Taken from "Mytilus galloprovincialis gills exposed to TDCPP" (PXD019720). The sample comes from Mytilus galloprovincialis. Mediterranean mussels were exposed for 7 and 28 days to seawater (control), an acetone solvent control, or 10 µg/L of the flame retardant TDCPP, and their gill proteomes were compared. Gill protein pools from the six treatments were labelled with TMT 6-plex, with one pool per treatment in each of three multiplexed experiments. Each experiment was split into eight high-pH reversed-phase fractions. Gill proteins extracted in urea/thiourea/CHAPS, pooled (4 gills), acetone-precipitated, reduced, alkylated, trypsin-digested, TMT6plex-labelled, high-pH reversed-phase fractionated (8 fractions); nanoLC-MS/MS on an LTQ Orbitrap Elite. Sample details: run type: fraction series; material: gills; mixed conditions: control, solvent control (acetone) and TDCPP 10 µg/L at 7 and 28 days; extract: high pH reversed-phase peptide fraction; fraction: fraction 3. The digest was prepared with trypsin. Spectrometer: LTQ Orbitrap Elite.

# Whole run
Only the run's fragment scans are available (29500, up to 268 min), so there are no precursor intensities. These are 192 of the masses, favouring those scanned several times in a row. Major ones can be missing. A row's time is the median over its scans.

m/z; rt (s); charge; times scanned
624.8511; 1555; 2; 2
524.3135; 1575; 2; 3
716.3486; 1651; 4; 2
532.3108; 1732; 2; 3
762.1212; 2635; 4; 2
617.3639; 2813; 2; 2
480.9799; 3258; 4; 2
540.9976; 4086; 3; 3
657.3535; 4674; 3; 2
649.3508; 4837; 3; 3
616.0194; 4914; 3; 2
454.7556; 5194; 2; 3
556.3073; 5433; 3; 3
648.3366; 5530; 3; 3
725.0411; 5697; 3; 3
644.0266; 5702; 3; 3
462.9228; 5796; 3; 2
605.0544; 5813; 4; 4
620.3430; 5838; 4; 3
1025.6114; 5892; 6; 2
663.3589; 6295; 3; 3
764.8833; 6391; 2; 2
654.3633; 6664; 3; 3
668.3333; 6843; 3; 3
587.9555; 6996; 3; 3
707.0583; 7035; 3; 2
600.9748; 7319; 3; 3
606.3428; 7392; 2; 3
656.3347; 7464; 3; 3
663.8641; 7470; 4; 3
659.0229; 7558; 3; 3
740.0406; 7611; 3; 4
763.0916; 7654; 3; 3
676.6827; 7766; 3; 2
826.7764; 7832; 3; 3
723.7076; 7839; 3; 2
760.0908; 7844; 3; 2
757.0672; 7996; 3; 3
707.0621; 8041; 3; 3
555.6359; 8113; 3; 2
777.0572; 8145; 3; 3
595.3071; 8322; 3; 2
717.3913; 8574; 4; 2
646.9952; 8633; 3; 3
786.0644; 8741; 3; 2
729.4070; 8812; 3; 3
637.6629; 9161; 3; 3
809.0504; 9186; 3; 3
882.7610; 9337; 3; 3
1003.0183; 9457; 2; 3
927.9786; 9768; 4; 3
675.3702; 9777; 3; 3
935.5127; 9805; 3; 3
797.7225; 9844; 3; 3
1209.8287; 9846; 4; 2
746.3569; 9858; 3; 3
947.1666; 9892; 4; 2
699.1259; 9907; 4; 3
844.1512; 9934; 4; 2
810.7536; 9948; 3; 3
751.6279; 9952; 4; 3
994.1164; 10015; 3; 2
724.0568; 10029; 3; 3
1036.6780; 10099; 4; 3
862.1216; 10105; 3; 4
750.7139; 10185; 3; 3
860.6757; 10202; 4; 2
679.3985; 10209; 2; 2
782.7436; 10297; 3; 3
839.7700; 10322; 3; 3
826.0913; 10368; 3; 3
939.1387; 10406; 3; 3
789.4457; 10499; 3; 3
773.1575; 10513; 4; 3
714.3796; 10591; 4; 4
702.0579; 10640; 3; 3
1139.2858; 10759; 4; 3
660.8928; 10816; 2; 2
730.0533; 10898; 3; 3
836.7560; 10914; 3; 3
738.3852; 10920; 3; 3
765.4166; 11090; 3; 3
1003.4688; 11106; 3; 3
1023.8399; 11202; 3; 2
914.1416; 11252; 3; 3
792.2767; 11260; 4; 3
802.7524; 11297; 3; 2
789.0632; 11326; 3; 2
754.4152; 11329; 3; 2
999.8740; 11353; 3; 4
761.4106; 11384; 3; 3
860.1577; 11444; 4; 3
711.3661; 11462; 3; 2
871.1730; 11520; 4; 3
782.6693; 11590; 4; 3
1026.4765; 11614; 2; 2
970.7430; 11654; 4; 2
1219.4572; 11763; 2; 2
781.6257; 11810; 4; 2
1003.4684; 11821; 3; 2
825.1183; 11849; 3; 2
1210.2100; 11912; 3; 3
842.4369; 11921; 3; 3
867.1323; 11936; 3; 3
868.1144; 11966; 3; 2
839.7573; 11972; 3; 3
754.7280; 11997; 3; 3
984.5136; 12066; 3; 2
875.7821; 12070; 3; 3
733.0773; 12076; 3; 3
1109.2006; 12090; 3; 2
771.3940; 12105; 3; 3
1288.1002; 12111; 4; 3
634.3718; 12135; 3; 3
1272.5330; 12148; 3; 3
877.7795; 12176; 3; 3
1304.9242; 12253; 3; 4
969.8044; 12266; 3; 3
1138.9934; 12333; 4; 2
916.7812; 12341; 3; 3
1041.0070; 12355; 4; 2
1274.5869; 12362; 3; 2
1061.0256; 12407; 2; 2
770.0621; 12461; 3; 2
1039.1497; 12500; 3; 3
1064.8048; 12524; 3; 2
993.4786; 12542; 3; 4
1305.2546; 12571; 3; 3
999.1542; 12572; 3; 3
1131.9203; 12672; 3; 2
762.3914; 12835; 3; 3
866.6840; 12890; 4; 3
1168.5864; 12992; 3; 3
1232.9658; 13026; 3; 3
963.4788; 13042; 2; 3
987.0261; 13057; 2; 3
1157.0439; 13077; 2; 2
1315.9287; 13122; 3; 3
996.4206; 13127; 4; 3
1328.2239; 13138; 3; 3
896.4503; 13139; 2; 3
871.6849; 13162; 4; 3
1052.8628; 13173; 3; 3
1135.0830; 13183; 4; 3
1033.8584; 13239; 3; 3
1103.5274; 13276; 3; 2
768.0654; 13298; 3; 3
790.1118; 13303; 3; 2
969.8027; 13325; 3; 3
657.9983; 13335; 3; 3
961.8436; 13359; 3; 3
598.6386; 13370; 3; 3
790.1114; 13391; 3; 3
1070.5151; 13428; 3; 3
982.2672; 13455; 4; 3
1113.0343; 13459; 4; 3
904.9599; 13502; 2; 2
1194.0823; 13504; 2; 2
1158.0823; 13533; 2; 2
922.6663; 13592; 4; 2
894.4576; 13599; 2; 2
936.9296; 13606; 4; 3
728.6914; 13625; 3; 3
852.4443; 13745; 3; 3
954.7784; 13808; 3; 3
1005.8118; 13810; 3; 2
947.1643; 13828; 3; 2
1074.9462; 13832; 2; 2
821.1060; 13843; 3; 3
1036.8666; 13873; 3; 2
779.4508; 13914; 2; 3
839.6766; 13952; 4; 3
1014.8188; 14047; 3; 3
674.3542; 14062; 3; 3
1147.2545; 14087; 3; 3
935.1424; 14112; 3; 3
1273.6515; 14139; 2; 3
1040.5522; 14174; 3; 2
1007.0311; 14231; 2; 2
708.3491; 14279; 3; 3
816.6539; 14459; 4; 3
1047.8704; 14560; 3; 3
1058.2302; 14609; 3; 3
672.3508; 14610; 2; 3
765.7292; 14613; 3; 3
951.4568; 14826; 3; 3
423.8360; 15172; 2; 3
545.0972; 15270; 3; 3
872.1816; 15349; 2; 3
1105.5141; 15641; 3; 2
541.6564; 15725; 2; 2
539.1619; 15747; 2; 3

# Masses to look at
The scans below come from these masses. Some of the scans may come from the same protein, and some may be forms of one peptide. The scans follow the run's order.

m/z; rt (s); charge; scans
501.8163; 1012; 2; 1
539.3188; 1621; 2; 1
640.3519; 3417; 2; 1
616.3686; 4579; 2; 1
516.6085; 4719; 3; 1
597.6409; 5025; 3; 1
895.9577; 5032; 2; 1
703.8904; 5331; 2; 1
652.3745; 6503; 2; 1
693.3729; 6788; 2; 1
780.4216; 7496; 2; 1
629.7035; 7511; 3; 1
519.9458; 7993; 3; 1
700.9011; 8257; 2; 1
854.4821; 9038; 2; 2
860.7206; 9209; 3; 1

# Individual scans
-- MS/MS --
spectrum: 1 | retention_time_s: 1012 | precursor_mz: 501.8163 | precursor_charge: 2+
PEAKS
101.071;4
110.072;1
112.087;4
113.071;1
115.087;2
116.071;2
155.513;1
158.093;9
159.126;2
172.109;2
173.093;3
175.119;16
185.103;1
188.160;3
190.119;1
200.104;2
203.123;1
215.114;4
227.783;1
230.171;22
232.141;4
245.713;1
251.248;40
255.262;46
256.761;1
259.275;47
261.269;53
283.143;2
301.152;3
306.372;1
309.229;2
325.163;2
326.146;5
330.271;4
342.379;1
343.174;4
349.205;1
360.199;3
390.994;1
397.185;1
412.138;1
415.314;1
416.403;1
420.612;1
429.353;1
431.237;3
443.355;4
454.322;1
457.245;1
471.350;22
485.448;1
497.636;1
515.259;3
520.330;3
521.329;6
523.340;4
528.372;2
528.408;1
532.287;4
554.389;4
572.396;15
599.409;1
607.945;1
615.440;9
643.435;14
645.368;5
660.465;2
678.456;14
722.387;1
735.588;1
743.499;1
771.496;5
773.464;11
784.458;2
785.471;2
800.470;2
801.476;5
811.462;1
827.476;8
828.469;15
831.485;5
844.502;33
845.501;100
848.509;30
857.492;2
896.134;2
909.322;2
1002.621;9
ID: K[TMT6plex]LTAQGR, probable
Assignments:
101.07,Imm-Q
112.09,Imm-R-NH3
158.09,y1-NH3
175.12,y1
215.11,y2-NH3
230.17,tag ion
232.14,y2
330.27,a1
343.17,y3-NH3
360.20,y3
431.24,y4
443.36,a2
454.32,b2-NH3
471.35,b2
515.26,y5-NH3
532.29,y5
554.39,b3-H2O
572.40,b3
615.44,a4
643.44,b4
645.37,y6
743.50,a5
771.50,b5
1002.62,precursor

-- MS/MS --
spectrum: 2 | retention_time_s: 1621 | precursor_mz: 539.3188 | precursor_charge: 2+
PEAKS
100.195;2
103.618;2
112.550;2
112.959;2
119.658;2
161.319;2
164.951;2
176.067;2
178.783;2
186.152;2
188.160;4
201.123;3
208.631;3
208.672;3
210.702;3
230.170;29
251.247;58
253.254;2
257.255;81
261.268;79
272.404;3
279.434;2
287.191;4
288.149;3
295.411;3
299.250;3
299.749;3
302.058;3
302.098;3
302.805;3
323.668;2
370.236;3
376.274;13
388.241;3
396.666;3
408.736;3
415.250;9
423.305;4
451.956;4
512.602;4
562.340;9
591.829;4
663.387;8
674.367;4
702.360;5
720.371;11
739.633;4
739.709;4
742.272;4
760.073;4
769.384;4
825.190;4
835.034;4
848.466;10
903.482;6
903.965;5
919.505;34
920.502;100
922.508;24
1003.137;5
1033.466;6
ID: not identified

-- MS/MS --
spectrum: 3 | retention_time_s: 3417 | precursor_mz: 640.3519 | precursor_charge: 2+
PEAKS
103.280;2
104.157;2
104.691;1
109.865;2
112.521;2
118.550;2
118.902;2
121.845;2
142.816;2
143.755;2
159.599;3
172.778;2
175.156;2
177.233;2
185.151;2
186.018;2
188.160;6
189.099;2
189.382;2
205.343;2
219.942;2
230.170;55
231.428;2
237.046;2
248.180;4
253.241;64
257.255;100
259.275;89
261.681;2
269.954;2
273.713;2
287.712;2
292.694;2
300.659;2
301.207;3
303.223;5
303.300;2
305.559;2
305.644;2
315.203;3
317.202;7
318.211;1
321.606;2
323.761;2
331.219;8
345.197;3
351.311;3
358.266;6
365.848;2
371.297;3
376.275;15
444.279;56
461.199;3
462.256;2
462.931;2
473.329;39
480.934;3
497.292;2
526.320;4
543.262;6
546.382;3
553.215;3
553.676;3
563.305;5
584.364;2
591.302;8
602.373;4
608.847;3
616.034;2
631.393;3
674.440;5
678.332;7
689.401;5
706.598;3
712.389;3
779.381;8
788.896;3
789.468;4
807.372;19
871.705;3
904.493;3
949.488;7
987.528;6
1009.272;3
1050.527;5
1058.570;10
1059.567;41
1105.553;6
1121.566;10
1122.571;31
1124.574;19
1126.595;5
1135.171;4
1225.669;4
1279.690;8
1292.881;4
ID: [TMT6plex]-TMESEPK[TMT6plex], confident
Assignments:
230.17,tag ion
303.22,a1
331.22,b1
358.27,y1-H2O
376.28,y1
462.26,b2
473.33,y2
563.31,a3
584.36,y3-H2O
591.30,b3
602.37,y3
678.33,b4
689.40,y4
779.38,a5
807.37,b5
949.49,y6
1279.69,precursor

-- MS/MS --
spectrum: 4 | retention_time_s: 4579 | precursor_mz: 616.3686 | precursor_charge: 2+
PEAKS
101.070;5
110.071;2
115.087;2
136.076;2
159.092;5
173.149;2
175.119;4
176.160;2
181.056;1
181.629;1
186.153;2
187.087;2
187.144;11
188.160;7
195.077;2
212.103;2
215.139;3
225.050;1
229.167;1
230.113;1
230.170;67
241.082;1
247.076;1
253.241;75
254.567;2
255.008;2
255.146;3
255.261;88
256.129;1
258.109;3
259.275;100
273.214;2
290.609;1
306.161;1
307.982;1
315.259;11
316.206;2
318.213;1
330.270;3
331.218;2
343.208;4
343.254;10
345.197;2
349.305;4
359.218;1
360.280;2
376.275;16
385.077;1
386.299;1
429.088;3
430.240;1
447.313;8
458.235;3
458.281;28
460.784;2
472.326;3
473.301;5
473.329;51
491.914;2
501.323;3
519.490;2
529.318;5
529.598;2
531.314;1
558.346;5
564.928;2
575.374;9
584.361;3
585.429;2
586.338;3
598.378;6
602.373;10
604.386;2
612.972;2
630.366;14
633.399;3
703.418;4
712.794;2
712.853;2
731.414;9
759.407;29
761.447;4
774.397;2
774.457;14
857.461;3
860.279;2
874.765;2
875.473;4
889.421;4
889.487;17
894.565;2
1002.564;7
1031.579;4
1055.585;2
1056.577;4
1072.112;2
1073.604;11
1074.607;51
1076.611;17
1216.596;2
ID: [TMT6plex]-IDATEPK[TMT6plex], confident
Assignments:
230.17,tag ion
315.26,a1
343.21,y4-H2O++
343.25,b1
376.28,y1
458.28,b2
473.33,y2
501.32,a3
529.32,b3
584.36,y3-H2O
602.37,y3
630.37,b4
703.42,y4
731.41,a5
759.41,b5
774.46,y5
889.49,y6

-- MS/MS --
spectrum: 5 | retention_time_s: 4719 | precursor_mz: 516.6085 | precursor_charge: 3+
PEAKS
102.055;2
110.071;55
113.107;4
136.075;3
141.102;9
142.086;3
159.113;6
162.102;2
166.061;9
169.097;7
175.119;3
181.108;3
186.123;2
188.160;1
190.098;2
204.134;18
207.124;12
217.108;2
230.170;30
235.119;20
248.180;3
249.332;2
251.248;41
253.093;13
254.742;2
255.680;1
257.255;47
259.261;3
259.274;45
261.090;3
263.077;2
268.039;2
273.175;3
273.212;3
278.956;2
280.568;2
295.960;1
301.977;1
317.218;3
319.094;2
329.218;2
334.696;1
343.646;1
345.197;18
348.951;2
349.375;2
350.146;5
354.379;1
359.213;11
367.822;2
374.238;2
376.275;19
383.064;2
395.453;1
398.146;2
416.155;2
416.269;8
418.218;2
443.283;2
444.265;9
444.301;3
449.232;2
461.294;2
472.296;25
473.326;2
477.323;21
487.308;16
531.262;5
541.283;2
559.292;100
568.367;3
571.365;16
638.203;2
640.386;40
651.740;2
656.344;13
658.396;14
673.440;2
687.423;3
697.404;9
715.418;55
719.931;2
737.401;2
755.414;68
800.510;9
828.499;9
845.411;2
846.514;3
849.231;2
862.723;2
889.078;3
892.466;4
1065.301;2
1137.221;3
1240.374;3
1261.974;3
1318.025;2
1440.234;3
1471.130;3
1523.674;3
ID: [TMT6plex]-DVDPHDYTK[TMT6plex], confident
Assignments:
110.07,Imm-H
136.08,Imm-Y
230.17,tag ion
345.20,b1
350.15,internal DPH
376.28,y1
416.16,internal HDY
416.27,a2
444.27,b2
477.32,y2
541.28,b3-H2O
559.29,b3
640.39,y3
656.34,b4
737.40,y4-H2O
755.41,y4
892.47,y5

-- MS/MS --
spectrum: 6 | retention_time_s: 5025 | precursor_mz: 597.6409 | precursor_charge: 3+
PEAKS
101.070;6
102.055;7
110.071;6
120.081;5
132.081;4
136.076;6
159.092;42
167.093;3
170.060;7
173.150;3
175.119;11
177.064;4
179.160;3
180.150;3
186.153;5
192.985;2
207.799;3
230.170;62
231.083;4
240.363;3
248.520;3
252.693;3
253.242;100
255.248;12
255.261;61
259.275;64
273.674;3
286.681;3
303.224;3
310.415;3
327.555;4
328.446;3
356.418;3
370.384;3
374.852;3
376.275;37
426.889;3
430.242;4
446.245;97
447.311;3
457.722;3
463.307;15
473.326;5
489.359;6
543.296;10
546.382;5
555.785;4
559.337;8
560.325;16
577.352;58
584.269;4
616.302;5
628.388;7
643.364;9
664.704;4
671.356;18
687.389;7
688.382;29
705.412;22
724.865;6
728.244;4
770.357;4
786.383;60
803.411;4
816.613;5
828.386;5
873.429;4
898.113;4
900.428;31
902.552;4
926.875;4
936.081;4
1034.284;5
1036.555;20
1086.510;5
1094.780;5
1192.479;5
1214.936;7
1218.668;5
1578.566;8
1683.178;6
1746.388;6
ID: [TMT6plex]-TDPQDNWQNSK[TMT6plex], confident
Assignments:
101.07,Imm-Q
159.09,Imm-W
230.17,tag ion
303.22,a1
376.28,y1
446.25,b2
463.31,y2
543.30,b3
559.34,y3-H2O
560.33,y3-NH3
577.35,y3
616.30,y8-NH3++
643.36,a4
671.36,b4
688.38,y4-NH3
705.41,y4
786.38,b5
900.43,b6
1086.51,b7

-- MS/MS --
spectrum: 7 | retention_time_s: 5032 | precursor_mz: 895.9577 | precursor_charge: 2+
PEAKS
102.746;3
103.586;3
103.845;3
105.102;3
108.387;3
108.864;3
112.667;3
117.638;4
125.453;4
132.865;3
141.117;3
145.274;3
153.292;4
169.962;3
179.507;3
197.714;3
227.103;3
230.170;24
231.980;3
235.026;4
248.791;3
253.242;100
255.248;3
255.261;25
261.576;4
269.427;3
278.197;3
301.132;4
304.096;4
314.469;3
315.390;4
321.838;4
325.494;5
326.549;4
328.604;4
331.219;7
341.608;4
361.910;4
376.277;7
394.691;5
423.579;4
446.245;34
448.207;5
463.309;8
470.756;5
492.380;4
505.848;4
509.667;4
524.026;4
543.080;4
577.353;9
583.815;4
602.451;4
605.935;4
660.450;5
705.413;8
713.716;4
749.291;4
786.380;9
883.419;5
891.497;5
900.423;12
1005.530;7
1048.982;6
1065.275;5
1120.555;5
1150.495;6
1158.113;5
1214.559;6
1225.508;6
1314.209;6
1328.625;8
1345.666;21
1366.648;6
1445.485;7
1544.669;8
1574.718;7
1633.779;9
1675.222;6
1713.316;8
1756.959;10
Same neutral mass as scan 6, at another charge and at about the same time. The peaks in common include that scan's b2, b5, b6, y1, y2, y3 and y4.
ID: [TMT6plex]-TDPQDNWQNSK[TMT6plex], confident
Assignments:
230.17,tag ion
331.22,b1
376.28,y1
446.25,b2
463.31,y2
577.35,y3
705.41,y4
786.38,b5
891.50,y5
900.42,b6
1005.53,y6
1120.56,y7
1214.56,b8
1328.63,b9
1345.67,y9

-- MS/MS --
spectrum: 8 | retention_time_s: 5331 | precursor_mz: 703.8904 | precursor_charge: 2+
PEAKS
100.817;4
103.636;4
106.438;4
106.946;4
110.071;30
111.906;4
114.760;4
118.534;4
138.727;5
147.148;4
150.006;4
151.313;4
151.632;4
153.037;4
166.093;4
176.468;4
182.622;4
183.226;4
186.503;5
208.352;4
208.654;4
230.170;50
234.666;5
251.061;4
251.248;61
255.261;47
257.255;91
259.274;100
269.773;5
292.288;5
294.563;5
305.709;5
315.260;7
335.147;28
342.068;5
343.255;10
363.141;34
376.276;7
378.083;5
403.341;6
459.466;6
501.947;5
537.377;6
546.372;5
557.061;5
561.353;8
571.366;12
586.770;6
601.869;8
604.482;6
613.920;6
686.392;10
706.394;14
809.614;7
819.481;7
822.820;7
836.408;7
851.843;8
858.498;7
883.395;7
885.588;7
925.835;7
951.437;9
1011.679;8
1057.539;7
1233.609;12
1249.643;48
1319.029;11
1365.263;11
ID: none found

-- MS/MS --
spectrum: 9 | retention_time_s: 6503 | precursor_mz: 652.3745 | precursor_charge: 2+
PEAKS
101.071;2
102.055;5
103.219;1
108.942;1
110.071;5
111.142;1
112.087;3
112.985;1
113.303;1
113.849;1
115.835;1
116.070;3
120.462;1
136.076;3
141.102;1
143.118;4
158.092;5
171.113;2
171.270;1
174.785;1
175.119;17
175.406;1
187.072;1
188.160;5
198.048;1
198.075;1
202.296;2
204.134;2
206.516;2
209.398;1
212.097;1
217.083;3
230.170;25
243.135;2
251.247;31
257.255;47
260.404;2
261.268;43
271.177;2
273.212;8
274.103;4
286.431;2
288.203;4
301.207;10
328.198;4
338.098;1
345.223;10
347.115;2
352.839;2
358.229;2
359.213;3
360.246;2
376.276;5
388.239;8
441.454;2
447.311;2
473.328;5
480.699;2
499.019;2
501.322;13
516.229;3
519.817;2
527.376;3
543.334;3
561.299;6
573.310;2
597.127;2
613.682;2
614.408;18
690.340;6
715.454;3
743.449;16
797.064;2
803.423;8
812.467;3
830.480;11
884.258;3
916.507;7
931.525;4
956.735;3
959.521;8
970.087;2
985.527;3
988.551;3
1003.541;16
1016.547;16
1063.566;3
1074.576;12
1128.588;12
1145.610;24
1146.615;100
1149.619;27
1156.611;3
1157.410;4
ID: [TMT6plex]-ASILESEGIR, confident
Assignments:
102.06,Imm-E
112.09,Imm-R-NH3
158.09,y1-NH3
175.12,y1
230.17,tag ion
271.18,y2-NH3
273.21,a1
274.10,internal SEG
288.20,y2
301.21,b1
328.20,y3-NH3
345.22,y3
360.25,a2
388.24,b2
473.33,a3
501.32,b3
561.30,y5
614.41,b4
690.34,y6
715.45,a5
743.45,b5
803.42,y7
812.47,b6-H2O
830.48,b6
916.51,y8
931.53,a7
959.52,b7
985.53,y9-H2O
988.55,a8
1003.54,y9
1016.55,b8

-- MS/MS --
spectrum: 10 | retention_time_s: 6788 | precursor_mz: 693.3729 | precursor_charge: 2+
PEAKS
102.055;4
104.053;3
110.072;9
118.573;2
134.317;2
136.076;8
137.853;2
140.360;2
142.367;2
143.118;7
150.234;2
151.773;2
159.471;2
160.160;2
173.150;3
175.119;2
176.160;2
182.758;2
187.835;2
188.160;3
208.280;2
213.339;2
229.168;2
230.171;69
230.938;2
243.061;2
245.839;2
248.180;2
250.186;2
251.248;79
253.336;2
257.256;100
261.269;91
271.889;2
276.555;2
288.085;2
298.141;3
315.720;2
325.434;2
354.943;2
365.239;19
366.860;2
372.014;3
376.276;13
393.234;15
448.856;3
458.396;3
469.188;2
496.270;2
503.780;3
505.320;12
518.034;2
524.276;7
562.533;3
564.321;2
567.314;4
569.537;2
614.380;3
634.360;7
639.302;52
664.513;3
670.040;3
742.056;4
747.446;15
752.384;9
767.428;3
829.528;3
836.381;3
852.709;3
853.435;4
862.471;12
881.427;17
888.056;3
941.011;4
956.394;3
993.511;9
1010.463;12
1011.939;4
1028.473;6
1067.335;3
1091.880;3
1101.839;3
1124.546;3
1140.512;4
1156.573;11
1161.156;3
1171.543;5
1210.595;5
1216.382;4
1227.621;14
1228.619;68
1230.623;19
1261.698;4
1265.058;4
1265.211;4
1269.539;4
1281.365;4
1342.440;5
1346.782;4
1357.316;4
ID: [TMT6plex]-YMDLEEK[TMT6plex], confident
Assignments:
102.06,Imm-E
104.05,Imm-M
136.08,Imm-Y
230.17,tag ion
365.24,a1
376.28,y1
393.23,b1
505.32,y2
524.28,b2
634.36,y3
639.30,b3
747.45,y4
752.38,b4
853.44,a5
862.47,y5
881.43,b5
993.51,y6
1010.46,b6

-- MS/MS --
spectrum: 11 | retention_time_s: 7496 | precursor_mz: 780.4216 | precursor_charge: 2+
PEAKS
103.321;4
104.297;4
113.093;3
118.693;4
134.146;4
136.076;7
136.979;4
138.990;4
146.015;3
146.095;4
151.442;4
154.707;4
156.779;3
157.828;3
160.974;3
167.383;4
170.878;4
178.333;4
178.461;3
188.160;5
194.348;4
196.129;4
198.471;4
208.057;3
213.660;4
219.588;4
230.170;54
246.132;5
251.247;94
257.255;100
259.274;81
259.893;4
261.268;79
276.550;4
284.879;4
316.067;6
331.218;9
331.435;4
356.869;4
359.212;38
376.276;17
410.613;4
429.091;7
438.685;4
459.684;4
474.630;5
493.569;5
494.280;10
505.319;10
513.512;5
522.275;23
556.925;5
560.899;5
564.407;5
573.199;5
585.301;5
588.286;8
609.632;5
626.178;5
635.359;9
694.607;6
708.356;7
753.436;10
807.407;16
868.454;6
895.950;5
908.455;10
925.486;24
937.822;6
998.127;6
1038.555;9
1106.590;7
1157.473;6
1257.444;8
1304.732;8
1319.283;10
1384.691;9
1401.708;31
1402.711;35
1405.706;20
ID: [TMT6plex]-EYLGDTFEK[TMT6plex], confident
Assignments:
136.08,Imm-Y
230.17,tag ion
331.22,a1
359.21,b1
376.28,y1
494.28,a2
505.32,y2
522.28,b2
635.36,b3
753.44,y4
807.41,b5
868.45,y5
908.46,b6
925.49,y6

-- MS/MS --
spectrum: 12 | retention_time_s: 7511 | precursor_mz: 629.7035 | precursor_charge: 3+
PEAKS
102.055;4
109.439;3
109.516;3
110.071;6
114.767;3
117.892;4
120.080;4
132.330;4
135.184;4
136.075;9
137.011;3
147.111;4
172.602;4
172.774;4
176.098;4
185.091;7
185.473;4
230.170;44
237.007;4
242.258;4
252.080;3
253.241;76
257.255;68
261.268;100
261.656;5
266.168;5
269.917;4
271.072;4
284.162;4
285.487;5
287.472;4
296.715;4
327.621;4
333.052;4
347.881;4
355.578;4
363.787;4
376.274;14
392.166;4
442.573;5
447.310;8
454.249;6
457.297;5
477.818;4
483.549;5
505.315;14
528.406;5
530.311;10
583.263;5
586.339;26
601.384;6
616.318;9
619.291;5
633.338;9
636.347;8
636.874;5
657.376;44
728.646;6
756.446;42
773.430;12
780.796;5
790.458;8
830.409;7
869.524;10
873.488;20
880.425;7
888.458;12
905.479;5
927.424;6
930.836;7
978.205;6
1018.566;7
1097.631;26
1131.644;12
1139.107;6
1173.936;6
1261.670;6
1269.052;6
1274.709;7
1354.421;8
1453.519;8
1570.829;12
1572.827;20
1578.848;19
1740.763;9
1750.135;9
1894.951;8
ID: [TMT6plex]-GGLEAVLIDEREK[TMT6plex], confident
Assignments:
102.06,Imm-E
230.17,tag ion
376.27,y1
457.30,b3
505.32,y2
586.34,b4
657.38,b5
756.45,b6
773.43,y4-NH3
790.46,y4
869.52,b7
888.46,y5-NH3
905.48,y5
1018.57,y6
1097.63,b9
1131.64,y7

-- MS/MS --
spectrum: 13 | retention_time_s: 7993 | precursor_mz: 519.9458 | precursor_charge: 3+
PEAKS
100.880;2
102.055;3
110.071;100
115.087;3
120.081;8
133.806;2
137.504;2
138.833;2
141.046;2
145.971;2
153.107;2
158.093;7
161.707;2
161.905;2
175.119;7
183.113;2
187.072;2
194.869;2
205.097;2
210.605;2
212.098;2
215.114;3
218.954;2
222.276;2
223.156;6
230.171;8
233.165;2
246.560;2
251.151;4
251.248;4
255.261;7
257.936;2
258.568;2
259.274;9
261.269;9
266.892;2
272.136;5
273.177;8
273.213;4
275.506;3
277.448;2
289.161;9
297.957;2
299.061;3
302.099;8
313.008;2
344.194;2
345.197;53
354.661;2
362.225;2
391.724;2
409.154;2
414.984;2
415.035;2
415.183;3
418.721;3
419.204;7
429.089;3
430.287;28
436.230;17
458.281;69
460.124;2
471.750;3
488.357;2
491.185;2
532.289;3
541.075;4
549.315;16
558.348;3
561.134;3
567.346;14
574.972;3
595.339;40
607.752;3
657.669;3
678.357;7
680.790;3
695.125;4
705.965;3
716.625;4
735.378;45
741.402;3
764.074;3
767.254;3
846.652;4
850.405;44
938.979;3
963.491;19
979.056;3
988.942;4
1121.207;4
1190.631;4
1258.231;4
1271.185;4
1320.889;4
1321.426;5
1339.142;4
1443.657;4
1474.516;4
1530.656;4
ID: [TMT6plex]-DIHLDGELFGGR, confident
Assignments:
102.06,Imm-E
110.07,Imm-H
120.08,Imm-F
158.09,y1-NH3
175.12,y1
187.07,internal GE
205.10,internal FG
215.11,y2-NH3
223.16,internal IH-CO
230.17,tag ion
251.15,internal IH
272.14,y3-NH3
289.16,y3
302.10,internal DGE
345.20,b1
415.18,internal LDGE
419.20,y4-NH3
430.29,a2
436.23,y4
458.28,b2
532.29,y5-NH3
549.32,y5
567.35,a3
595.34,b3
678.36,y6
735.38,y7
850.41,y8
963.49,y9

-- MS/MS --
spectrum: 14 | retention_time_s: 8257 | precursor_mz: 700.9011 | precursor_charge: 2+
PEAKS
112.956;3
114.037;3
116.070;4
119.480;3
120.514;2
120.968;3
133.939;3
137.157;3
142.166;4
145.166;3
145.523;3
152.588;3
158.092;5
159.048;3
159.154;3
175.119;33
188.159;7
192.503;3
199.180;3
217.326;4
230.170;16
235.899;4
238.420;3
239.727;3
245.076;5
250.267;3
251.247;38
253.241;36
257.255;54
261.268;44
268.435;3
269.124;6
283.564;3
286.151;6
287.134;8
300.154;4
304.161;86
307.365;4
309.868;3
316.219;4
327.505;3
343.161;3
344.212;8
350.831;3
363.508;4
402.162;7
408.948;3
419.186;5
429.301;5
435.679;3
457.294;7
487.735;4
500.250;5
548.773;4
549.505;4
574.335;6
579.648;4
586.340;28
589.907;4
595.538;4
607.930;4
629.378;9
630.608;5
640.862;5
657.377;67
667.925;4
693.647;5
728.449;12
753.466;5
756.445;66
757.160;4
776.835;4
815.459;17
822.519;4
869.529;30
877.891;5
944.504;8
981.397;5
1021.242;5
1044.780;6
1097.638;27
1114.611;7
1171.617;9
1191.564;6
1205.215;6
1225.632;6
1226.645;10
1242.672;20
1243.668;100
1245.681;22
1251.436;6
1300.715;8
Relative to scan 12, the neutral mass is about 486.30 Da lighter. The peaks in common include scan 12's b3, b4, b5, b6, b7 and b9. Shifted by that mass: that scan's y4 to 304.16 (y2 here), y5 to 419.19 (y3 here).
ID: [TMT6plex]-GGLEAVLIDER, confident
Assignments:
158.09,y1-NH3
175.12,y1
230.17,tag ion
245.08,internal DE
286.15,y2-H2O
287.13,y2-NH3
300.15,internal GLE
304.16,y2
316.22,a2
344.21,b2
402.16,y3-NH3
419.19,y3
429.30,a3
457.29,b3
586.34,b4
629.38,a5
657.38,b5
728.45,a6
756.45,b6
815.46,y7
869.53,b7
944.50,y8
1097.64,b9
1114.61,y10

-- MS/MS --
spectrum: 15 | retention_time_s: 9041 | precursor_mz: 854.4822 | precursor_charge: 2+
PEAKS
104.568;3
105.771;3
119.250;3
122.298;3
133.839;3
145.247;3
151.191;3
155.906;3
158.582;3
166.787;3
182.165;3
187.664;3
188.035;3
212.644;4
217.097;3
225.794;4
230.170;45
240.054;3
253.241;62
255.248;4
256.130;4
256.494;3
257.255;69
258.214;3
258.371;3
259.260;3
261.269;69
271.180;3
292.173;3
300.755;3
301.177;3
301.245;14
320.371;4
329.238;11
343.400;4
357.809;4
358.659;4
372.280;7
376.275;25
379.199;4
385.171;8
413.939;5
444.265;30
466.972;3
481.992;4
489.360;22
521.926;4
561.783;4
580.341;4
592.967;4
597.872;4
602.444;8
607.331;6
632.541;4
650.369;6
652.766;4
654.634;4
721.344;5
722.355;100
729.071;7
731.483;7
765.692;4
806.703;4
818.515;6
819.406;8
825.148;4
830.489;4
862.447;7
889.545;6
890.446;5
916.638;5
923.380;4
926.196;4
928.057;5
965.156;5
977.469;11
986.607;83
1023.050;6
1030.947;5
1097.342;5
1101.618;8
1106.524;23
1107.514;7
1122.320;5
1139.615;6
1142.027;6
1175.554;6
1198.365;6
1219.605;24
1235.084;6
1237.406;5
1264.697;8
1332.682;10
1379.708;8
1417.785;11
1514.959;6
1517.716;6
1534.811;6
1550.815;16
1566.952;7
ID: [TMT6plex]-VDYDPASEILK[TMT6plex], confident
Assignments:
230.17,tag ion
256.13,internal PAS
301.25,a1
329.24,b1
376.28,y1
385.17,internal PASE
444.27,b2
489.36,y2
602.44,y3
607.33,b3
722.36,b4
731.48,y4
818.52,y5
819.41,b5
862.45,a6
889.55,y6
890.45,b6
977.47,b7
986.61,y7
1106.52,b8
1219.61,b9
1264.70,y9
1332.68,b10
1379.71,y10

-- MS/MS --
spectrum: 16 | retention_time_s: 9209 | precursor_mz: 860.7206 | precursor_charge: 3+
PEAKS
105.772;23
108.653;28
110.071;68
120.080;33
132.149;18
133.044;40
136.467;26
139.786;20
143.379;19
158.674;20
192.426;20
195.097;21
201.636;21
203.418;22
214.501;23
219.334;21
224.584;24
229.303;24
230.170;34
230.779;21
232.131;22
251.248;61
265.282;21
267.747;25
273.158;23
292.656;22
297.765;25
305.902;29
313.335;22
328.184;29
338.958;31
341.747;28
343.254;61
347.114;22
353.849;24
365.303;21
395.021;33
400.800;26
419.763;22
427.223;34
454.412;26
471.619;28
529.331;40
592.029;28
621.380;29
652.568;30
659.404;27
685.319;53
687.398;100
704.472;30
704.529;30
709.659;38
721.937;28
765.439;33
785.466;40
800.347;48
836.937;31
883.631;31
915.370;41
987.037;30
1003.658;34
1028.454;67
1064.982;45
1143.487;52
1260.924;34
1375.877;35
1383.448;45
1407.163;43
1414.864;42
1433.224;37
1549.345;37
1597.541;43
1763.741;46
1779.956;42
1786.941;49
ID: [TMT6plex]-LWGTVC[Carbamidomethyl]DDNFN[Deamidated]LDDAHAAC[Carbamidomethyl]R, likely
Assignments:
110.07,Imm-H
120.08,Imm-F
133.04,Imm-C(cam)
230.17,tag ion
343.25,b1
529.33,b2
659.40,a4
685.32,y6
687.40,b4
800.35,y7
915.37,y8
1028.45,y9
1143.49,y10

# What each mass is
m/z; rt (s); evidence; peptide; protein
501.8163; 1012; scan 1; K[TMT6plex]LTAQGR; Small ribosomal subunit protein eS19 (A0A8B6HL62)
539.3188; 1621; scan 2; unlabelled; -
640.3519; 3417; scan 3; [TMT6plex]-TMESEPK[TMT6plex]; Glutamine synthetase (A0A8B6F225)
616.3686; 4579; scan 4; [TMT6plex]-IDATEPK[TMT6plex]; Solute carrier family 66 member 2 (A0A8B6E042)
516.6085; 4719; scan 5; [TMT6plex]-DVDPHDYTK[TMT6plex]; Small ribosomal subunit protein eS19 (A0A8B6HL62)
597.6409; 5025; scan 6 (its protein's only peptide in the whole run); [TMT6plex]-TDPQDNWQNSK[TMT6plex]; Uncharacterized protein (A0A8B6HS02) (rests on one peptide)
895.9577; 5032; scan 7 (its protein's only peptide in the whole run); [TMT6plex]-TDPQDNWQNSK[TMT6plex]; Uncharacterized protein (A0A8B6HS02) (rests on one peptide)
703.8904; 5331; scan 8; unlabelled; -
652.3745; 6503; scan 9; [TMT6plex]-ASILESEGIR; Band 7 domain-containing protein (A0A8B6CE87)
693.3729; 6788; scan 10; [TMT6plex]-YMDLEEK[TMT6plex]; Glutamine synthetase (A0A8B6F225)
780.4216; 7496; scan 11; [TMT6plex]-EYLGDTFEK[TMT6plex]; Solute carrier family 66 member 2 (A0A8B6E042)
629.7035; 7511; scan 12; [TMT6plex]-GGLEAVLIDEREK[TMT6plex]; thiopurine S-methyltransferase (A0A8B6DL36)
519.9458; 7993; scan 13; [TMT6plex]-DIHLDGELFGGR; Solute carrier family 66 member 2 (A0A8B6E042)
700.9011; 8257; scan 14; [TMT6plex]-GGLEAVLIDER; thiopurine S-methyltransferase (A0A8B6DL36)
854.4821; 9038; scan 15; [TMT6plex]-VDYDPASEILK[TMT6plex]; thiopurine S-methyltransferase (A0A8B6DL36)
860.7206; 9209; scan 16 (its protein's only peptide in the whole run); [TMT6plex]-LWGTVC[Carbamidomethyl]DDNFN[Deamidated]LDDAHAAC[Carbamidomethyl]R (uncertain); SRCR domain-containing protein (A0A8B6GSU9), if the peptide is right (rests on one peptide)

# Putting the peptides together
- Scans 1 and 5: 2 peptides of Small ribosomal subunit protein eS19 (MGAL_10B044516, A0A8B6HL62). These scans cover residues 7-15 and 122-128 of its 149 residues.
- Scans 3 and 10: 2 peptides of Glutamine synthetase (MGAL_10B038405, A0A8B6F225). These scans cover residues 42-48 and 71-77 of its 388 residues.
- Scans 4, 11 and 13: 3 peptides of Solute carrier family 66 member 2 (MGAL_10B059205, A0A8B6E042). These scans cover residues 460-468, 551-562 and 747-753 of its 764 residues.
- Scans 12, 14 and 15: 3 peptides of thiopurine S-methyltransferase (MGAL_10B062599, A0A8B6DL36). These scans cover residues 126-138 and 188-198 of its 214 residues.